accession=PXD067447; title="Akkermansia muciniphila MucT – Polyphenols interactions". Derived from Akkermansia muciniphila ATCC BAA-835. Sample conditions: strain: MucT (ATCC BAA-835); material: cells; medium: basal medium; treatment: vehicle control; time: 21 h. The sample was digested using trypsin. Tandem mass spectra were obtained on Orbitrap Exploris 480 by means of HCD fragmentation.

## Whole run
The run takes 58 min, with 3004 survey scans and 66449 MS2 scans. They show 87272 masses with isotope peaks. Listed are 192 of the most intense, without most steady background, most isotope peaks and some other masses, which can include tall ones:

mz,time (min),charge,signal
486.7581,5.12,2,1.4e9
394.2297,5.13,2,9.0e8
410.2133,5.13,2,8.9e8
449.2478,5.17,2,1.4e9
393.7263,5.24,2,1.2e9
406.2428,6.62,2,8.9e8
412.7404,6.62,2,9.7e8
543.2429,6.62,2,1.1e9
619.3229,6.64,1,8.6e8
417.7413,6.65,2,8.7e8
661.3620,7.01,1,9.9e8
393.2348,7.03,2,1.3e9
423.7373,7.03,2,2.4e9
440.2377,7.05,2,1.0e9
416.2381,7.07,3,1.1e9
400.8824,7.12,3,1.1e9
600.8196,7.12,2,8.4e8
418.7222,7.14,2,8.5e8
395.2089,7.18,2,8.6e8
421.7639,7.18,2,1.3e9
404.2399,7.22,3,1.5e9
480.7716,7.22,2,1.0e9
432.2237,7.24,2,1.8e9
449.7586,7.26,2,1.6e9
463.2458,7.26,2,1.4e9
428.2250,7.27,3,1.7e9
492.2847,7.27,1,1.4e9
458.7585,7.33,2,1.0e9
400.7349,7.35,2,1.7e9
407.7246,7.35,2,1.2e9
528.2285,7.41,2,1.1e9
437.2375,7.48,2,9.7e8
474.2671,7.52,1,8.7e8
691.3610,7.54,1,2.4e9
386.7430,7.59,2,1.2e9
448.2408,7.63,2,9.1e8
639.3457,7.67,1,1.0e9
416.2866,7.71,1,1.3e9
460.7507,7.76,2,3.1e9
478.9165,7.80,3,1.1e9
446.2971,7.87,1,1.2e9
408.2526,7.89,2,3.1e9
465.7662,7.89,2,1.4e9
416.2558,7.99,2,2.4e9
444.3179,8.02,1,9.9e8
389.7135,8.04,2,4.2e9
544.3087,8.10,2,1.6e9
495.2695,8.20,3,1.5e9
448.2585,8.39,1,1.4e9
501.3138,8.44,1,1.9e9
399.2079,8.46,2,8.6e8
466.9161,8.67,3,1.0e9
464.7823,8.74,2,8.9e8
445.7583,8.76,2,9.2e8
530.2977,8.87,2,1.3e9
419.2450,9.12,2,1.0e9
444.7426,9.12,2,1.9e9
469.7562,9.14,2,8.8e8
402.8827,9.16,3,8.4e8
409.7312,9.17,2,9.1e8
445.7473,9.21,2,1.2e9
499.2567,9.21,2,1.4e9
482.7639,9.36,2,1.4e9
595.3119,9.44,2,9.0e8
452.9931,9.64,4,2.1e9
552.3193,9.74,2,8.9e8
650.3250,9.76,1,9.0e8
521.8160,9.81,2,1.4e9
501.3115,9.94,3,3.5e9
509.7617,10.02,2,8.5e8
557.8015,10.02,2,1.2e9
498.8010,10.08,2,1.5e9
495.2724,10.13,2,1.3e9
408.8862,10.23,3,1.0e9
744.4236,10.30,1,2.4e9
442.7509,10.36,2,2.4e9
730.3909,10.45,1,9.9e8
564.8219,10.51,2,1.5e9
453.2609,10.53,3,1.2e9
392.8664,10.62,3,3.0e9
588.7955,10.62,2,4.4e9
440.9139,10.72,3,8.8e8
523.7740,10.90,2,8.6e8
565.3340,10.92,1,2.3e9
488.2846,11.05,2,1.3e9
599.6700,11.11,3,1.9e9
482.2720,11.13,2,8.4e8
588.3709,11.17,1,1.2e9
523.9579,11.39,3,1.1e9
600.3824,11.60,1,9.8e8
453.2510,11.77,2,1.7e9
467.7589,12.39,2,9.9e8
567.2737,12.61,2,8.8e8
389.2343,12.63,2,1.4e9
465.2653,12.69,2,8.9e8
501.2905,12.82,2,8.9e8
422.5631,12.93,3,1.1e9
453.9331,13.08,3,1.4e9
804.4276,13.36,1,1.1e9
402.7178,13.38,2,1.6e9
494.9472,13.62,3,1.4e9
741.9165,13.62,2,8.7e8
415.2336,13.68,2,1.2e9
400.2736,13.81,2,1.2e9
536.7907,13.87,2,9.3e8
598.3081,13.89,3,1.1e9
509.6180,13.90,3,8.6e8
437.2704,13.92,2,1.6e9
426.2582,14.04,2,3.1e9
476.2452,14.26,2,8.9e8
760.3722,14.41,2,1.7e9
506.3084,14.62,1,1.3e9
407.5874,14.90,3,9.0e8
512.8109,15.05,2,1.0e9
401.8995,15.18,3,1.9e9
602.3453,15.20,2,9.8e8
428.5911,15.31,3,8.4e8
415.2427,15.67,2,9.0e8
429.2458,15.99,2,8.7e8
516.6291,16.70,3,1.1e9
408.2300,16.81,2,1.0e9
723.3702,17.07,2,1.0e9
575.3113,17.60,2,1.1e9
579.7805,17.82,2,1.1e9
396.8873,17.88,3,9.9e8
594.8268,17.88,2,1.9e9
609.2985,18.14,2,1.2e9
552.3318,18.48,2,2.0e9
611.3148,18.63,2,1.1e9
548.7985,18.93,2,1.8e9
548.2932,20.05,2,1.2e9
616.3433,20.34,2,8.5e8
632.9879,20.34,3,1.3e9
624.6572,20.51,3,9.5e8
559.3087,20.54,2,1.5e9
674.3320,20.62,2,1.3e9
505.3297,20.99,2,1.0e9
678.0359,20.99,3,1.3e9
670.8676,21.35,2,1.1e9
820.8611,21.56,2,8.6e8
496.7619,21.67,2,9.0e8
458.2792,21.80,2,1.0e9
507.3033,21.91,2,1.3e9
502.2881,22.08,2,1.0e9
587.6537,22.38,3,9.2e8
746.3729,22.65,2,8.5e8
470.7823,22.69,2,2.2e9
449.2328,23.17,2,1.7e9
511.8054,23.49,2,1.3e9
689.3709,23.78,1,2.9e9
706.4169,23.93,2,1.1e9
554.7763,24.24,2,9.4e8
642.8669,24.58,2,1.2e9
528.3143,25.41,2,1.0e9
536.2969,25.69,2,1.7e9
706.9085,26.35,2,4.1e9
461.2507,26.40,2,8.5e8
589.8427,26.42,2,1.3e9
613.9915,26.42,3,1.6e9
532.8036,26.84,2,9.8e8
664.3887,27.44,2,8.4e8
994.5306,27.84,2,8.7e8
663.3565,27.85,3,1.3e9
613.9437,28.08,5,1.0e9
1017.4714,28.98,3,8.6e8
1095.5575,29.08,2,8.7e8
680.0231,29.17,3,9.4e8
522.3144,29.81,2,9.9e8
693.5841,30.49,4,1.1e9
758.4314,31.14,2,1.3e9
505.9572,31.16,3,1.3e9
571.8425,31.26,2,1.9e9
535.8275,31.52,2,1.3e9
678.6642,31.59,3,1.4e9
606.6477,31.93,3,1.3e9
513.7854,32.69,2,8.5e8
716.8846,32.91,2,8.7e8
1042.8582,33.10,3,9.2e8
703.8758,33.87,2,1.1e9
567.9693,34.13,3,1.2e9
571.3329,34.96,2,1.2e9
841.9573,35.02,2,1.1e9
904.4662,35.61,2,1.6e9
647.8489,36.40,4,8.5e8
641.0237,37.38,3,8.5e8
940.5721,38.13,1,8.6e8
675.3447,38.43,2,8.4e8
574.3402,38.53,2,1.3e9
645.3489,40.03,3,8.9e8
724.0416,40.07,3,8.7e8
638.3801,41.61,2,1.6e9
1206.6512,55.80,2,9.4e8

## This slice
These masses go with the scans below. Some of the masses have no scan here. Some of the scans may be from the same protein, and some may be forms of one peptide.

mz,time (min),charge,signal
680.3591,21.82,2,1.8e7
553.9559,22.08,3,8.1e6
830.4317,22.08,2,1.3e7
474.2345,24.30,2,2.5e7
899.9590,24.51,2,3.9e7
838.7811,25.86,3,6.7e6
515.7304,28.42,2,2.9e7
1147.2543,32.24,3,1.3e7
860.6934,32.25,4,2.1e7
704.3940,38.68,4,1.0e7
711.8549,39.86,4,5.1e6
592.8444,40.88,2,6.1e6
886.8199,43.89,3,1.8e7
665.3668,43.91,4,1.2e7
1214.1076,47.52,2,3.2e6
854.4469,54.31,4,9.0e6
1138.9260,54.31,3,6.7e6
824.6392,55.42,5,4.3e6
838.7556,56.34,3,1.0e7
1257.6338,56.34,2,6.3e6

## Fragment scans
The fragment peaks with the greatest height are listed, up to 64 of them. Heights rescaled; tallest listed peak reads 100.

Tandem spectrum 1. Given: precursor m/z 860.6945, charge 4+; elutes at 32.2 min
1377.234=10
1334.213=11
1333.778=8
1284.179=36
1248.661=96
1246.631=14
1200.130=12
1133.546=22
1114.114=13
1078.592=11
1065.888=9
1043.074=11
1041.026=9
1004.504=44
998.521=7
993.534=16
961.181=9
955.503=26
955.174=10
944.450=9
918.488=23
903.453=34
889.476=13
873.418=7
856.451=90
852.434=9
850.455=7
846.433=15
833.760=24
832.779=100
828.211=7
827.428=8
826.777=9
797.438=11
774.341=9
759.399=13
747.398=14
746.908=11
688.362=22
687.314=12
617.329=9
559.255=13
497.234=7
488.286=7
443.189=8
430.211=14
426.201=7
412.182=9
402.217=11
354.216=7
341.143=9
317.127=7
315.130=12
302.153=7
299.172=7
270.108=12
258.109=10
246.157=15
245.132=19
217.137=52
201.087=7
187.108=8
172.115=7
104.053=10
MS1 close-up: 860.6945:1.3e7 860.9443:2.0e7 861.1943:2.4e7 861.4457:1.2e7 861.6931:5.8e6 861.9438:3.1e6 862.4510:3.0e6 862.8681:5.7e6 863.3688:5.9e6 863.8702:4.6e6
Peak identities:
- 246.157: y_2
- 488.286: y_4
- 617.329: y_5
- 688.362: y_6
- 759.399: y_7
- 846.433: y_8
- 903.453: y_9
- 1004.504: y_10
- 1133.546: y_11
- 1246.631: y_12
- 993.534: y_19^2
- 1043.074: y_20^2
- 1078.592: y_21^2
- 1114.114: y_22^2
- 1200.130: y_24^2
- 1248.661: y_25^2
- 832.779: y_25^3
- 1284.179: y_26^2
- 856.451: y_26^3
- 889.476: y_27^3
- 1377.234: y_28^2
- 918.488: y_28^3
- 961.181: y_29^3
- 1065.888: y_33^3
- 245.132: b_2
- 302.153: b_3
- 430.211: b_5
- 559.255: b_6
- 687.314: b_7
- 774.341: b_8
- 873.418: b_9
- 944.450: b_10
- 1041.026: b_22^2
- 217.137: a_2
- 402.217: a_5
- 187.108: int SV
- 201.087: int AE
- 258.109: int EQ
- 270.108: int PGD
- 299.172: int LGGA
- 315.130: int GGAE
- 412.182: int PGDAA
- 104.053: imm(M)
Possible identities:
1. MLGGAEQSVAPGDAAVAVRDGKILETGSAAELEAR (99%)

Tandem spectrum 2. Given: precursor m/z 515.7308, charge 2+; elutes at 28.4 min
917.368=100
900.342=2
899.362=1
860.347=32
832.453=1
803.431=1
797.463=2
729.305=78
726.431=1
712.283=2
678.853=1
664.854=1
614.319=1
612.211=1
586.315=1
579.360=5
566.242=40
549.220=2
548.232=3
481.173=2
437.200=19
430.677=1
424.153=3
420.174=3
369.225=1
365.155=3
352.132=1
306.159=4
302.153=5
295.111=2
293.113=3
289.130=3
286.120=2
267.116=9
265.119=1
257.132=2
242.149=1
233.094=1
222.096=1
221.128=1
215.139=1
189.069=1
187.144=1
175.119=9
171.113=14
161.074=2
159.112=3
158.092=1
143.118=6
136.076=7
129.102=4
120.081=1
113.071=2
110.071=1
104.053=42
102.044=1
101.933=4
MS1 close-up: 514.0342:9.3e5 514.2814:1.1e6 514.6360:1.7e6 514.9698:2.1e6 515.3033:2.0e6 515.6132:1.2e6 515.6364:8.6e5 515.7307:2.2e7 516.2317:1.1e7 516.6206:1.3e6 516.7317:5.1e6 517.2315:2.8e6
Peak identities:
- 175.119: y_1
- 306.159: y_2
- 437.200: y_3
- 566.242: y_4
- 729.305: y_5
- 365.155: y_5^2
- 860.347: y_6
- 430.677: y_6^2
- 917.368: y_7
- 171.113: b_2
- 302.153: b_3
- 158.092: y_1-17
- 289.130: y_2-17
- 420.174: y_3-17
- 548.232: y_4-18
- 549.220: y_4-17
- 712.283: y_5-17
- 899.362: y_7-18
- 900.342: y_7-17
- 143.118: a_2
- 161.074: int GM-28
- 189.069: int GM
- 265.119: int YE-28
- 267.116: int MY-28
- 293.113: int YE
- 295.111: int MY
- 352.132: int GMY
- 424.153: int MYE
- 481.173: int GMYE
- 104.053: imm(M)
- 136.076: imm(Y)
Possible identities:
1. LGMYEMMR (99%)

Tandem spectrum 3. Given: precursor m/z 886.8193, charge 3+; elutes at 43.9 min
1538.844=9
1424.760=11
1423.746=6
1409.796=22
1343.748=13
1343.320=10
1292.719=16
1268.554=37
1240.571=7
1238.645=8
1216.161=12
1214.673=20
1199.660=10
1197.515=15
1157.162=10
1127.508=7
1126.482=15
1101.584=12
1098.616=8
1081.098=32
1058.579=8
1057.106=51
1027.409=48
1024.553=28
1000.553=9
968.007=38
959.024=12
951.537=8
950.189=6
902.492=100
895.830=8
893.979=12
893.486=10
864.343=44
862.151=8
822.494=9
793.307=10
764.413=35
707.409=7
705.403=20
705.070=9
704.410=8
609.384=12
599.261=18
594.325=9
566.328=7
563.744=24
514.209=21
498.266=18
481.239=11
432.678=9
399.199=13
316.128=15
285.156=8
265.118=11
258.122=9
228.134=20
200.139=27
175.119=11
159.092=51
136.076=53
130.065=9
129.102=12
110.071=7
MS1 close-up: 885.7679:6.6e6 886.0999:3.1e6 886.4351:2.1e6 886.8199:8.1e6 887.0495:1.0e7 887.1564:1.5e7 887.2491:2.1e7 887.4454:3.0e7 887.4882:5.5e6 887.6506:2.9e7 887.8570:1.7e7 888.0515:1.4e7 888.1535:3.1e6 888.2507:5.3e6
Peak identities:
- 175.119: y_1
- 764.413: y_6
- 1000.553: y_8
- 1101.584: y_9
- 1238.645: y_10
- 902.492: y_16^2
- 968.007: y_17^2
- 1024.553: y_18^2
- 1081.098: y_19^2
- 1216.161: y_22^2
- 228.134: b_2
- 285.156: b_3
- 399.199: b_4
- 498.266: b_5
- 893.486: y_16-18^2
- 893.979: y_16-17^2
- 481.239: b_5-17
- 594.325: b_6-17
- 707.409: b_7-17
- 200.139: a_2
- 566.328: int PGLINA
- 110.071: imm(H)
Possible identities:
1. NLGNVLLMPGLINAHTHVPMTFLR (99%)
Probable second peptide in the scan: RNDDEYAYVAAWEYTGVDSLPVLHKEPLTFENVHLAIR [z=5] - y_5 609.384, b_6 793.307, y_7 822.494, b_7 864.343, y_8 951.537, b_8 1027.409, b_9 1126.482, b_10 1197.515, y_10 1199.660, b_11 1268.554, y_12 1409.796, y_13 1538.844

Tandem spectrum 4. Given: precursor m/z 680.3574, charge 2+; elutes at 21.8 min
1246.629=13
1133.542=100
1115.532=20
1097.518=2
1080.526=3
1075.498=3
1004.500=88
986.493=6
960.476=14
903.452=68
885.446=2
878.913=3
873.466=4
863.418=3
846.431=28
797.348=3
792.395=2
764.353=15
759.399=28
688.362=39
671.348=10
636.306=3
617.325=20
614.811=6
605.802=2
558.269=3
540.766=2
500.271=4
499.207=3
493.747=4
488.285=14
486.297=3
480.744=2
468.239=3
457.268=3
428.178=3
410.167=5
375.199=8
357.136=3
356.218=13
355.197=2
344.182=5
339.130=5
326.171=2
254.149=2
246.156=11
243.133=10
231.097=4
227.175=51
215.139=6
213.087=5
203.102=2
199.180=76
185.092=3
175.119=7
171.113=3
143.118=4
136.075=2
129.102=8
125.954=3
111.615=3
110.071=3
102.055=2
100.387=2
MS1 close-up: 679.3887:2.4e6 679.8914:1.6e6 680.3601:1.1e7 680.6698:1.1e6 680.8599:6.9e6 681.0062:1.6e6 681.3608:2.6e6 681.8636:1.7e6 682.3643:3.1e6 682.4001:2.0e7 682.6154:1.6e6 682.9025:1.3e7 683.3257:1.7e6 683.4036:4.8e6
Against scan 1, the neutral mass is about 2080.05 Da lighter. The peaks in common include scan 1's y_5, y_6, y_7, y_8, y_9, y_10, y_11 and y_12.
Peak identities:
- 175.119: y_1
- 246.156: y_2
- 375.199: y_3
- 488.285: y_4
- 617.325: y_5
- 688.362: y_6
- 759.399: y_7
- 846.431: y_8
- 903.452: y_9
- 1004.500: y_10
- 1133.542: y_11
- 1246.629: y_12
- 227.175: b_2
- 356.218: b_3
- 457.268: b_4
- 885.446: y_9-18
- 986.493: y_10-18
- 493.747: y_10-18^2
- 1115.532: y_11-18
- 558.269: y_11-18^2
- 614.811: y_12-18^2
- 199.180: a_2
- 671.348: parent-18^2
- 203.102: int ET-28
- 213.087: int ET-18
- 215.139: int LE-28
- 231.097: int ET
- 243.133: int LE
- 326.171: int LET-18
- 344.182: int LET
- 102.055: imm(E)
Possible identities:
1. ILETGSAAELEAR (99%)

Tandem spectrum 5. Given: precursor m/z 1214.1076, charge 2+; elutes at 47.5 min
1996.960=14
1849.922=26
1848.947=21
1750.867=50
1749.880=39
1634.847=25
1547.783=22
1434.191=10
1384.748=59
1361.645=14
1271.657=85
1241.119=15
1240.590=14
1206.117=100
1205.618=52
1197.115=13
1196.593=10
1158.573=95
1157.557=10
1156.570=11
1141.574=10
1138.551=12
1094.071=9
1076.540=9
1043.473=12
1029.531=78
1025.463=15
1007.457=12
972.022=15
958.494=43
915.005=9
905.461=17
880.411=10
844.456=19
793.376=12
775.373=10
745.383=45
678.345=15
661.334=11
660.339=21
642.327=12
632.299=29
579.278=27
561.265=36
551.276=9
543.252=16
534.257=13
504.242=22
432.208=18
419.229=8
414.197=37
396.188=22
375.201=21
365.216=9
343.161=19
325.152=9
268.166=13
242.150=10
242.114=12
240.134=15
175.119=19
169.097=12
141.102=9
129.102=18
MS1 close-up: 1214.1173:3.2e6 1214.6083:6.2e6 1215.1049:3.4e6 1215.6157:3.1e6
Peak identities:
- 175.119: y_1
- 375.201: y_3
- 504.242: y_4
- 632.299: y_5
- 745.383: y_6
- 844.456: y_7
- 958.494: y_8
- 1029.531: y_9
- 1158.573: y_10
- 1271.657: y_11
- 1384.748: y_12
- 1547.783: y_13
- 1634.847: y_14
- 1749.880: y_15
- 1848.947: y_16
- 432.208: b_5
- 579.278: b_6
- 678.345: b_7
- 793.376: b_8
- 880.411: b_9
- 1043.473: b_10
- 1156.570: b_11
- 242.114: b_3-18
- 343.161: b_4-18
- 414.197: b_5-18
- 561.265: b_6-18
- 660.339: b_7-18
- 775.373: b_8-18
- 1025.463: b_10-18
- 1138.551: b_11-18
- 242.150: int LQ
- 419.229: int TAFV
Possible identities:
1. TGTTAFVDSYLLEANVLQEAER (99%)

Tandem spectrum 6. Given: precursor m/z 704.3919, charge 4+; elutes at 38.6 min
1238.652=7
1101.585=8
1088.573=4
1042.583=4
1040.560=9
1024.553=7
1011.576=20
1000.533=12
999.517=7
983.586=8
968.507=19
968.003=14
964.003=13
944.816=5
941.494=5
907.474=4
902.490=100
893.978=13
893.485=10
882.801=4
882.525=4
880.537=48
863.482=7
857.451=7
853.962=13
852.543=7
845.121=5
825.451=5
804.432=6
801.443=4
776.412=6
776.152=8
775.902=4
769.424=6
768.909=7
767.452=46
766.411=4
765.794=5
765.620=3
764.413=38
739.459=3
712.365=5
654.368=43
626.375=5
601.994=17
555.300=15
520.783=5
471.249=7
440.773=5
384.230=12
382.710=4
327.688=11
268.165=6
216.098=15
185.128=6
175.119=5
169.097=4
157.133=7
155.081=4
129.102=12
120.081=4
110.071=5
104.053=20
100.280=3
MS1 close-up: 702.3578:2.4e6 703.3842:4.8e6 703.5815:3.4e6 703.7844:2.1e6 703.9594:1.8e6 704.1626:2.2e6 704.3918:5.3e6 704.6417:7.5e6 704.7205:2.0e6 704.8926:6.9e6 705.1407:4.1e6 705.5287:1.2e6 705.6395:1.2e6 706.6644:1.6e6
Against scan 3, the neutral mass is about 156.10 Da heavier. Shared peaks include that scan's y_1, y_6, y_8, y_9, y_10, y_16^2, y_17^2 and y_18^2. Shifted by that mass: scan 3's b_4 to 555.300 (b_5 here), b_5 to 654.368 (b_6 here).
Peak identities:
- 175.119: y_1
- 764.413: y_6
- 382.710: y_6^2
- 863.482: y_7
- 1000.533: y_8
- 1101.585: y_9
- 1238.652: y_10
- 712.365: y_12^2
- 768.909: y_13^2
- 825.451: y_14^2
- 853.962: y_15^2
- 902.490: y_16^2
- 601.994: y_16^3
- 968.003: y_17^2
- 1024.553: y_18^2
- 555.300: b_5
- 654.368: b_6
- 327.688: b_6^2
- 767.452: b_7
- 880.537: b_8
- 440.773: b_8^2
- 1011.576: b_9
- 893.485: y_16-18^2
- 893.978: y_16-17^2
- 626.375: a_6
- 739.459: a_7
- 852.543: a_8
- 983.586: a_9
- 155.081: int PG
- 268.165: int PGL
- 104.053: imm(M)
- 110.071: imm(H)
- 120.081: imm(F)
- 968.507: y_17^2 13C
Possible identities:
1. RNLGNVLLMPGLINAHTHVPMTFLR (99%)

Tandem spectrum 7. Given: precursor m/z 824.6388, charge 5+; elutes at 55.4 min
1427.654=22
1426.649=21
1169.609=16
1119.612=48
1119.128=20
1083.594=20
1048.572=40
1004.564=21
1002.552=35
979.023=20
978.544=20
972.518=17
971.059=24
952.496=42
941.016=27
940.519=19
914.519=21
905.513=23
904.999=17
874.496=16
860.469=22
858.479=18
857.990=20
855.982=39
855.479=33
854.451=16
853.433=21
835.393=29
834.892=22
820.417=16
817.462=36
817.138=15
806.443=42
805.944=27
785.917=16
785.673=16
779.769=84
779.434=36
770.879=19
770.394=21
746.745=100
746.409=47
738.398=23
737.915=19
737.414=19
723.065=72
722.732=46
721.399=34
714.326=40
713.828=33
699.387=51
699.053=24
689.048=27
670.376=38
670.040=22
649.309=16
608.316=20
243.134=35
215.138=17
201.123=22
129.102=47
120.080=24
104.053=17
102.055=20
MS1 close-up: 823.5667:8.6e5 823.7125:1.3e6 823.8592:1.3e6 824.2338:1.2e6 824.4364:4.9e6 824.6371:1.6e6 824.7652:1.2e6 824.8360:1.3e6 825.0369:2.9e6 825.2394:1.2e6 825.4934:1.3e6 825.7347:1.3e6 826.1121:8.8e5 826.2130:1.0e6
Peak identities:
- 608.316: y_6
- 721.399: y_7
- 737.414: y_14^2
- 805.944: y_15^2
- 855.479: y_16^2
- 904.999: y_17^2
- 940.519: y_18^2
- 1004.564: y_20^2
- 670.040: y_20^3
- 699.053: y_21^3
- 1083.594: y_22^2
- 722.732: y_22^3
- 1119.128: y_23^2
- 746.409: y_23^3
- 779.434: y_24^3
- 817.138: y_25^3
- 738.398: b_7
- 853.433: b_8
- 952.496: b_9
- 649.309: b_12^2
- 1426.649: b_13
- 713.828: b_13^2
- 834.892: b_15^2
- 102.055: imm(E)
- 104.053: imm(M)
- 120.080: imm(F)
- 670.376: y_20^3 13C
- 699.387: y_21^3 13C
- 714.326: b_13^2 13C
- 723.065: y_22^3 13C
- 737.915: y_14^2 13C
- 746.745: y_23^3 13C
- 779.769: y_24^3 13C
- 806.443: y_15^2 13C
- 835.393: b_15^2 13C
- 855.982: y_16^2 13C
- 941.016: y_18^2 13C
- 1427.654: b_13 13C
Possible identities:
1. SVLAHMVDVTDEELELVAASGAAVVHNPVSNLKLASGFAR selected as M+2 (65%)
2. AVLAHM(+15.99)VDVTDEELELVAASGAAVVHNPVSNLKLASGFAR selected as M+2 (25%)

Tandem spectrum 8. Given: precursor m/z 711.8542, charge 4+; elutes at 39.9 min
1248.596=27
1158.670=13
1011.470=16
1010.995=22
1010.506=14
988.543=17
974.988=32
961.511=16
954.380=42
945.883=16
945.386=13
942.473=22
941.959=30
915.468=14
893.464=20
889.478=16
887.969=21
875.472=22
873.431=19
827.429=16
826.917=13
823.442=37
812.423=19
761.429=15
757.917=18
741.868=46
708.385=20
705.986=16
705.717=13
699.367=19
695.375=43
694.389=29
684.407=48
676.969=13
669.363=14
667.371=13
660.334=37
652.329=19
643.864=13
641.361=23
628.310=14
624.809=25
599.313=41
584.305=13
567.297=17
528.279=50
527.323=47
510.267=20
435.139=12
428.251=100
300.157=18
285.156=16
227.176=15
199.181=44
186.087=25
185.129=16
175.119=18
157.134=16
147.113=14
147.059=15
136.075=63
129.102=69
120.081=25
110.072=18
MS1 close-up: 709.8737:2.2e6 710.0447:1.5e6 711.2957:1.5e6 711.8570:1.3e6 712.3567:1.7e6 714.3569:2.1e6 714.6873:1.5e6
Peak identities:
- 147.113: y_1
- 761.429: y_6
- 961.511: y_8
- 567.297: y_10^2
- 660.334: y_12^2
- 741.868: y_13^2
- 826.917: y_15^2
- 227.176: b_2
- 812.423: b_7
- 1248.596: b_11
- 624.809: b_11^2
- 941.959: b_17^2
- 129.102: y_1-18
- 199.181: a_2
- 110.072: imm(H)
- 136.075: imm(Y)
Possible identities:
1. ILYDHGIYTDGLYADTAAEMRDLVK selected as M+1 (90%)

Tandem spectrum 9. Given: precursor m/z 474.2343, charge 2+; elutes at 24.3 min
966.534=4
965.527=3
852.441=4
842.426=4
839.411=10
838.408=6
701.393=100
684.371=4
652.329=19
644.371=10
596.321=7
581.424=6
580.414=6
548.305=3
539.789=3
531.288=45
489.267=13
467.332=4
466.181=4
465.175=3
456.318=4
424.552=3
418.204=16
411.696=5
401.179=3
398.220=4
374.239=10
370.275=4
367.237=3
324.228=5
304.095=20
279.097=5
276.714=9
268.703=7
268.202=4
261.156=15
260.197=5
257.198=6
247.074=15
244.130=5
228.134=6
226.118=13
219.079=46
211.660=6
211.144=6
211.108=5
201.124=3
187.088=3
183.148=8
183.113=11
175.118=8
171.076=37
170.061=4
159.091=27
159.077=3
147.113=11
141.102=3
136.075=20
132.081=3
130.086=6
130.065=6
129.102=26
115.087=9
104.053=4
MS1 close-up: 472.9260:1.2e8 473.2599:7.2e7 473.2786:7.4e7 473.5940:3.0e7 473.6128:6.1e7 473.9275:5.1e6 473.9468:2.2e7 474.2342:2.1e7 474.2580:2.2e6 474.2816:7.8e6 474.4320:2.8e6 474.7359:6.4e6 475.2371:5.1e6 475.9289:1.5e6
Peak identities:
- 175.118: y_1
- 418.204: y_3
- 531.288: y_4
- 644.371: y_5
- 701.393: y_6
- 247.074: b_2
- 304.095: b_3
- 401.179: y_3-17
- 684.371: y_6-17
- 219.079: a_2
- 104.053: imm(M)
Possible identities:
1. DMGLLNER (99%)
Probable second peptide in the scan: KKPILWYDINK [z=3] - y_1 147.113, b_2 257.198, y_2 261.156, y_3 374.239, b_4 467.332, y_4 489.267, b_5 580.414, y_5 652.329, y_6 838.408

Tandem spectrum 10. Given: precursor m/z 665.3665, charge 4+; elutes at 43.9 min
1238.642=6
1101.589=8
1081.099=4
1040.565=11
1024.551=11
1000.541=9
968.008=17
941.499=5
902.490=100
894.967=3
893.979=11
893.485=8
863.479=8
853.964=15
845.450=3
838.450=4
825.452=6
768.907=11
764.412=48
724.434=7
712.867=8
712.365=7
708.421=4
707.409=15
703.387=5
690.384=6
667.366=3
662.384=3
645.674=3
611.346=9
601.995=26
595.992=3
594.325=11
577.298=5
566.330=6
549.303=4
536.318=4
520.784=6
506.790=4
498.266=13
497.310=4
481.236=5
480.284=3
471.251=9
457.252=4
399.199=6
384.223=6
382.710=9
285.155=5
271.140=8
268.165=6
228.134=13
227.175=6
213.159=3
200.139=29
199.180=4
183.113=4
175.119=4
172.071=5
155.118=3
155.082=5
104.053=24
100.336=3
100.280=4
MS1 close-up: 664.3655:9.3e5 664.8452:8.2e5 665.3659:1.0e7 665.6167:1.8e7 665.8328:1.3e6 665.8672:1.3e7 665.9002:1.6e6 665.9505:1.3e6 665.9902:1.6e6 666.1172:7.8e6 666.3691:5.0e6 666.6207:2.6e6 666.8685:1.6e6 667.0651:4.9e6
The same neutral mass as scan 3, in a different charge state and at about the same time. Shared peaks include that scan's y_6, y_8, y_9, y_10, y_16^2, y_17^2, y_18^2 and y_19^2.
Peak identities:
- 175.119: y_1
- 536.318: y_4
- 667.366: y_5
- 764.412: y_6
- 382.710: y_6^2
- 863.479: y_7
- 1000.541: y_8
- 1101.589: y_9
- 1238.642: y_10
- 712.365: y_12^2
- 768.907: y_13^2
- 825.452: y_14^2
- 853.964: y_15^2
- 902.490: y_16^2
- 601.995: y_16^3
- 968.008: y_17^2
- 645.674: y_17^3
- 1024.551: y_18^2
- 1081.099: y_19^2
- 228.134: b_2
- 285.155: b_3
- 399.199: b_4
- 498.266: b_5
- 611.346: b_6
- 724.434: b_7
- 845.450: y_15-17^2
- 893.485: y_16-18^2
- 893.979: y_16-17^2
- 481.236: b_5-17
- 594.325: b_6-17
- 707.409: b_7-17
- 838.450: b_8-17
- 200.139: a_2
- 155.082: int PG
- 172.071: int GN
- 199.180: int LL-28
- 213.159: int VL
- 227.175: int LL
- 268.165: int PGL
- 271.140: int GNV
- 384.223: int LGNV
- 566.330: int PGLINA
- 104.053: imm(M)
- 712.867: y_12^2 13C
Possible identities:
1. NLGNVLLMPGLINAHTHVPMTFLR (99%)

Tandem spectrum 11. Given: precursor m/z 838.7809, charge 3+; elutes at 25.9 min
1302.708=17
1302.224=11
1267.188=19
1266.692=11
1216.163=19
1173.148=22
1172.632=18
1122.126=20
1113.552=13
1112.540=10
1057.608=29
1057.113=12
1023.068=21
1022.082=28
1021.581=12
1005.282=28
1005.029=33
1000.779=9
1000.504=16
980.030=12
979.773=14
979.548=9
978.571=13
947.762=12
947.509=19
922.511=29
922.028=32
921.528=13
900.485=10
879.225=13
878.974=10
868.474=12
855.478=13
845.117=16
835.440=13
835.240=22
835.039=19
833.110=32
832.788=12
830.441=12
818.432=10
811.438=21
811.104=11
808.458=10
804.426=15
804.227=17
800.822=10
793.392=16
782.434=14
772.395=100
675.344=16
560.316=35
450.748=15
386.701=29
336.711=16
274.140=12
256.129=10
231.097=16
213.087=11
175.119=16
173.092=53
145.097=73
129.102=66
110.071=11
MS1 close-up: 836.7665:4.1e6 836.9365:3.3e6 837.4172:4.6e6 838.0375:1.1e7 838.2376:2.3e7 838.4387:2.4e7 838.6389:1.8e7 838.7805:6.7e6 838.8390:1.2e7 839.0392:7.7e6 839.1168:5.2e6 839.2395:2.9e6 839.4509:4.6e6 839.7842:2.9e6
Peak identities:
- 175.119: y_1
- 336.711: y_5^2
- 830.441: y_14^2
- 855.478: b_8
- 832.788: parent-18^3
- 833.110: parent-17^3
- 110.071: imm(H)
Possible identities:
1. GRVQVALMPHSVYTTSDEVLRR (60%)
2. anything else (40%)

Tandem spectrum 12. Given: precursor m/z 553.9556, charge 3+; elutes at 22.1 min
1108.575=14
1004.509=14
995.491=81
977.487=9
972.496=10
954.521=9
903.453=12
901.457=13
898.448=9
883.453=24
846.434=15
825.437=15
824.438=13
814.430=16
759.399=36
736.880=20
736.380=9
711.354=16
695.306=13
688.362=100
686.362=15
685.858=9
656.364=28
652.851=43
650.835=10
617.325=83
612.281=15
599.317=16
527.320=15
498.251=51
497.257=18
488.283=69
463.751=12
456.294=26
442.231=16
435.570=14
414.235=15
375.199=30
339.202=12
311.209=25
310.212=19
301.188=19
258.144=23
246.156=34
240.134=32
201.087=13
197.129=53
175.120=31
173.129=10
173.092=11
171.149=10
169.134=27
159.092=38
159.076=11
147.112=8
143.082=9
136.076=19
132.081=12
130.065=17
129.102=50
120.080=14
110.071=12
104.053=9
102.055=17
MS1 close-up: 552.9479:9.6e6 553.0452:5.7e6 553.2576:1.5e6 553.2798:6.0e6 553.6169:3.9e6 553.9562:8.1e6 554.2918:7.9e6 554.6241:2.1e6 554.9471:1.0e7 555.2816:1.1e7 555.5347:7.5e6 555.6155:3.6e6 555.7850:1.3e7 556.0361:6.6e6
Relative to scan 4, this peptide measures about 300.14 Da heavier. The peaks in common include scan 4's y_3, y_4, y_5, y_6, y_7, y_8, y_9 and y_10. Shifted by that mass: scan 4's b_2 to 527.320 (b_5 here), b_3 to 656.364 (b_6 here).
Peak identities:
- 175.120: y_1
- 246.156: y_2
- 375.199: y_3
- 488.283: y_4
- 617.325: y_5
- 688.362: y_6
- 759.399: y_7
- 846.434: y_8
- 903.453: y_9
- 1004.509: y_10
- 414.235: b_4
- 527.320: b_5
- 656.364: b_6
- 814.430: b_8
- 901.457: b_9
- 972.496: b_10
- 599.317: y_5-18
- 883.453: b_9-18
- 442.231: b_9-18^2
- 102.055: imm(E)
Possible identities:
1. DGKILETGSAAELEAR (99%)
Probable second peptide in the scan: WTASMQKLVDQGHR [z=3] - y_4 497.257, y_5 612.281, y_6 711.354, y_7 824.438

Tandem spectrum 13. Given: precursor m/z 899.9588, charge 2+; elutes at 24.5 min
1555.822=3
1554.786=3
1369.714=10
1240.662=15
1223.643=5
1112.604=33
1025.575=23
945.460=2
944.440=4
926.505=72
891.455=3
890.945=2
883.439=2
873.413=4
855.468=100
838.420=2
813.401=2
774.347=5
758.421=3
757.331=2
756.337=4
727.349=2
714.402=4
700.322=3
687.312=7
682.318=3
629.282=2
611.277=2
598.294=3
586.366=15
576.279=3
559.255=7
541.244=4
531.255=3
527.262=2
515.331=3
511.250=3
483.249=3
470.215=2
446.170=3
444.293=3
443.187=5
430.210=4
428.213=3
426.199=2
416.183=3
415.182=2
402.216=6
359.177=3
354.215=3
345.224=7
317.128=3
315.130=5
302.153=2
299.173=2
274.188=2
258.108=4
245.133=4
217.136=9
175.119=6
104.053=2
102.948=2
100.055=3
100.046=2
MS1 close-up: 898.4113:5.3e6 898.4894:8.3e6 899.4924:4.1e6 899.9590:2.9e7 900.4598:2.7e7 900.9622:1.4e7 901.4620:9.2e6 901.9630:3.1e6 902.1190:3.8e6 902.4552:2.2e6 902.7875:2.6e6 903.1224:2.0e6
Against scan 1, this peptide measures about 1640.85 Da lighter. The peaks in common include that scan's b_2, b_3, b_5, b_6, b_7, b_8 and b_9.
Peak identities:
- 175.119: y_1
- 274.188: y_2
- 345.224: y_3
- 444.293: y_4
- 515.331: y_5
- 586.366: y_6
- 758.421: y_8
- 855.468: y_9
- 926.505: y_10
- 1025.575: y_11
- 1112.604: y_12
- 1240.662: y_13
- 1369.714: y_14
- 1554.786: y_17
- 245.133: b_2
- 302.153: b_3
- 359.177: b_4
- 430.210: b_5
- 559.255: b_6
- 687.312: b_7
- 774.347: b_8
- 873.413: b_9
- 1223.643: y_13-17
- 541.244: b_6-18
- 756.337: b_8-18
- 217.136: a_2
- 402.216: a_5
- 890.945: parent-18^2
- 258.108: int EQ
- 299.173: int LGGA
- 315.130: int GGAE
- 511.250: int PGDAAV
- 104.053: imm(M)
Possible identities:
1. MLGGAEQSVAPGDAAVAVR (99%)

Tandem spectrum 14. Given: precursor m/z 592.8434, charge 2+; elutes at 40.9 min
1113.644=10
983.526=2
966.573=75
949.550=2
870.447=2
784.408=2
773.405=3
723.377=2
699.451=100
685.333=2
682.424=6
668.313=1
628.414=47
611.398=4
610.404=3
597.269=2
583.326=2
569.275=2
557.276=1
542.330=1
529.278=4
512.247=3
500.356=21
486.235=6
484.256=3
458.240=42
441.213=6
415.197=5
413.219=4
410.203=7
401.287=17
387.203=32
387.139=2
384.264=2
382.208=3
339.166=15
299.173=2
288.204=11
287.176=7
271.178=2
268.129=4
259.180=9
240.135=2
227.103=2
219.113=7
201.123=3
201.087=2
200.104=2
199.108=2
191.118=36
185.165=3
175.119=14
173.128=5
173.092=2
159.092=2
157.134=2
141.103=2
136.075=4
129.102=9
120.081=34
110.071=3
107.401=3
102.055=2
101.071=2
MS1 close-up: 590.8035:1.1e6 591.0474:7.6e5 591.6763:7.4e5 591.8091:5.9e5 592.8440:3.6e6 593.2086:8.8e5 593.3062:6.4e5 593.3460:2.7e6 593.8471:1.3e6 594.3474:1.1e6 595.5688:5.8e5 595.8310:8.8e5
Peak identities: no ion series assigned
Possible identities: unknown

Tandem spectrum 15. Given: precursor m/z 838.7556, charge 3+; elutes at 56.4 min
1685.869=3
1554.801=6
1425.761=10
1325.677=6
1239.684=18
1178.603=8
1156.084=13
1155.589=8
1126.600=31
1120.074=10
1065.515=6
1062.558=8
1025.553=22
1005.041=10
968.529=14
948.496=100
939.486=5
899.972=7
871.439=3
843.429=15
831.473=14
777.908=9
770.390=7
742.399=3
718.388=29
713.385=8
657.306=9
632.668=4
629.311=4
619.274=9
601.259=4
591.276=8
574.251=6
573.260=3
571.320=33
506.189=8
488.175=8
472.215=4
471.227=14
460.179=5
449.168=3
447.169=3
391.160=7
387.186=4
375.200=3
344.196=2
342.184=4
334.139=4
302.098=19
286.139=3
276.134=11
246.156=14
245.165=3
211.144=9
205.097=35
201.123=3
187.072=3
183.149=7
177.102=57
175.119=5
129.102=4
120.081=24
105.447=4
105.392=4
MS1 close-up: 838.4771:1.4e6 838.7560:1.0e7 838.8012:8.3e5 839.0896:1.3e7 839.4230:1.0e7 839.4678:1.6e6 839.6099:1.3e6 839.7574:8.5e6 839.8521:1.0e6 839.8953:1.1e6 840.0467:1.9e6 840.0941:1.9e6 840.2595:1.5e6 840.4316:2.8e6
Peak identities:
- 175.119: y_1
- 246.156: y_2
- 375.200: y_3
- 571.320: y_5
- 718.388: y_6
- 831.473: y_7
- 968.529: y_8
- 1025.553: y_9
- 1126.600: y_10
- 1239.684: y_11
- 1425.761: y_12
- 713.385: y_12^2
- 1554.801: y_13
- 777.908: y_13^2
- 843.429: y_14^2
- 899.972: y_15^2
- 948.496: y_16^2
- 1005.041: y_17^2
- 1062.558: y_18^2
- 1120.074: y_19^2
- 1155.589: y_20^2
- 205.097: b_2
- 276.134: b_3
- 391.160: b_4
- 506.189: b_5
- 619.274: b_6
- 939.486: y_16-18^2
- 488.175: b_5-18
- 601.259: b_6-18
- 177.102: a_2
- 591.276: a_6
- 183.149: int LP-28
- 187.072: int AD
- 211.144: int LP
- 302.098: int ADD
- 334.139: int FAD
- 342.184: int PLM
- 344.196: int FPV
- 447.169: int MEW
- 449.168: int FADD
- 471.227: int PLME
- 657.306: int PLMEW
- 770.390: int PLMEWL
- 120.081: imm(F)
- 1156.084: y_20^2 13C
Possible identities:
1. GFADDLPLMEWLTGHIFPVEAR (99%)

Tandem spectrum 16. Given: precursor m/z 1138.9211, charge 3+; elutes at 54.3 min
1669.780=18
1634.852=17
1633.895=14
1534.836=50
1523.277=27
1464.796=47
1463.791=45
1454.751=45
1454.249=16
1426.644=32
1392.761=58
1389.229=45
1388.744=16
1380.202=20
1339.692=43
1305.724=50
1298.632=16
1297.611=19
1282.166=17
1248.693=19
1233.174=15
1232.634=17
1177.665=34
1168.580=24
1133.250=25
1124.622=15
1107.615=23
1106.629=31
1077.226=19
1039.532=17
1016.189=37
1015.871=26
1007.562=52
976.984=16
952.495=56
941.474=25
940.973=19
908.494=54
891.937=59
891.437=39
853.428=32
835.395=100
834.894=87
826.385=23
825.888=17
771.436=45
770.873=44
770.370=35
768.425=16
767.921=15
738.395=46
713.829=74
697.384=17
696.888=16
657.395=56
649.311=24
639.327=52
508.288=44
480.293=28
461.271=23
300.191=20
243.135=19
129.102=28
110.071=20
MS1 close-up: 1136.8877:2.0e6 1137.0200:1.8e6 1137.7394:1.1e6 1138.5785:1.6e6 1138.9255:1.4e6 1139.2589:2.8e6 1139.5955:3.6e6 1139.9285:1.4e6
Peak identities:
- 461.271: y_4
- 657.395: y_6
- 771.436: y_7
- 908.494: y_8
- 1007.562: y_9
- 1106.629: y_10
- 1177.665: y_11
- 1248.693: y_12
- 1305.724: y_13
- 1392.761: y_14
- 696.888: y_14^2
- 1463.791: y_15
- 1534.836: y_16
- 767.921: y_16^2
- 1633.895: y_17
- 1454.249: y_28^2
- 300.191: b_3
- 508.288: b_5
- 639.327: b_6
- 738.395: b_7
- 853.428: b_8
- 952.495: b_9
- 1168.580: b_11
- 1297.611: b_12
- 649.311: b_12^2
- 1426.644: b_13
- 713.829: b_13^2
- 770.370: b_14^2
- 834.894: b_15^2
- 891.437: b_16^2
- 940.973: b_17^2
- 1634.852: b_32^2
- 129.102: y_1-18
- 1380.202: y_27-17^2
- 825.888: b_15-18^2
- 480.293: a_5
- 1133.250: parent-17^3
- 243.135: int EL
- 110.071: imm(H)
- 697.384: y_14^2 13C
- 768.425: y_16^2 13C
- 770.873: b_14^2 13C
- 826.385: b_15-18^2 13C
- 835.395: b_15^2 13C
- 891.937: b_16^2 13C
- 941.474: b_17^2 13C
- 1454.751: y_28^2 13C
- 1464.796: y_15 13C
Possible identities:
1. SVLAHMVDVTDEELELVAASGAAVVHNPVSNLK (99%)

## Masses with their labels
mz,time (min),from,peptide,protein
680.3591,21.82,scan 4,ILETGSAAELEAR,Amidohydrolase (B2UM62)
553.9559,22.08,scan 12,DGKILETGSAAELEAR,Amidohydrolase (B2UM62)
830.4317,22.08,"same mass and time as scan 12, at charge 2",DGKILETGSAAELEAR,Amidohydrolase (B2UM62)
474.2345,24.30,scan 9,DMGLLNER,Amidohydrolase (B2UM62)
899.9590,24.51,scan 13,MLGGAEQSVAPGDAAVAVR,Amidohydrolase (B2UM62)
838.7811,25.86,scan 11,GRVQVALMPHSVYTTSDEVLRR (uncertain),"Amidohydrolase (B2UM62), if the peptide is right"
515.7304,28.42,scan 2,LGMYEMMR,Amidohydrolase (B2UM62)
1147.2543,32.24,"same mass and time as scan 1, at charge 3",MLGGAEQSVAPGDAAVAVRDGKILETGSAAELEAR,Amidohydrolase (B2UM62)
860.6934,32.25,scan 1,MLGGAEQSVAPGDAAVAVRDGKILETGSAAELEAR,Amidohydrolase (B2UM62)
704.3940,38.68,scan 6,RNLGNVLLMPGLINAHTHVPMTFLR,Amidohydrolase (B2UM62)
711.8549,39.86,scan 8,ILYDHGIYTDGLYADTAAEMRDLVK selected as M+1,Amidohydrolase (B2UM62)
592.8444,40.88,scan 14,unknown,-
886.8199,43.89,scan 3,NLGNVLLMPGLINAHTHVPMTFLR,Amidohydrolase (B2UM62)
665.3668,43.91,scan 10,NLGNVLLMPGLINAHTHVPMTFLR,Amidohydrolase (B2UM62)
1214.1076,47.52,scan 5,TGTTAFVDSYLLEANVLQEAER,Amidohydrolase (B2UM62)
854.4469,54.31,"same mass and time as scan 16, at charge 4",SVLAHMVDVTDEELELVAASGAAVVHNPVSNLK,Amidohydrolase (B2UM62)
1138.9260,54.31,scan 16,SVLAHMVDVTDEELELVAASGAAVVHNPVSNLK,Amidohydrolase (B2UM62)
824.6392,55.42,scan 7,SVLAHMVDVTDEELELVAASGAAVVHNPVSNLKLASGFAR selected as M+2 (uncertain),"Amidohydrolase (B2UM62), if the peptide is right"
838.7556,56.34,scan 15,GFADDLPLMEWLTGHIFPVEAR,Amidohydrolase (B2UM62)
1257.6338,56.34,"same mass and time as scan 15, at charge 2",GFADDLPLMEWLTGHIFPVEAR,Amidohydrolase (B2UM62)

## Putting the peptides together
- Scans 1, 2, 3, 4, 5, 6, 8, 9, 10, 12, 13, 15 and 16: 12 peptides of Amidohydrolase (Amuc_1688, B2UM62). These scans cover residues 15-49, 56-102, 114-143, 245-285 and 410-434 of its 440 residues. Scans 7 and 11 may belong here too.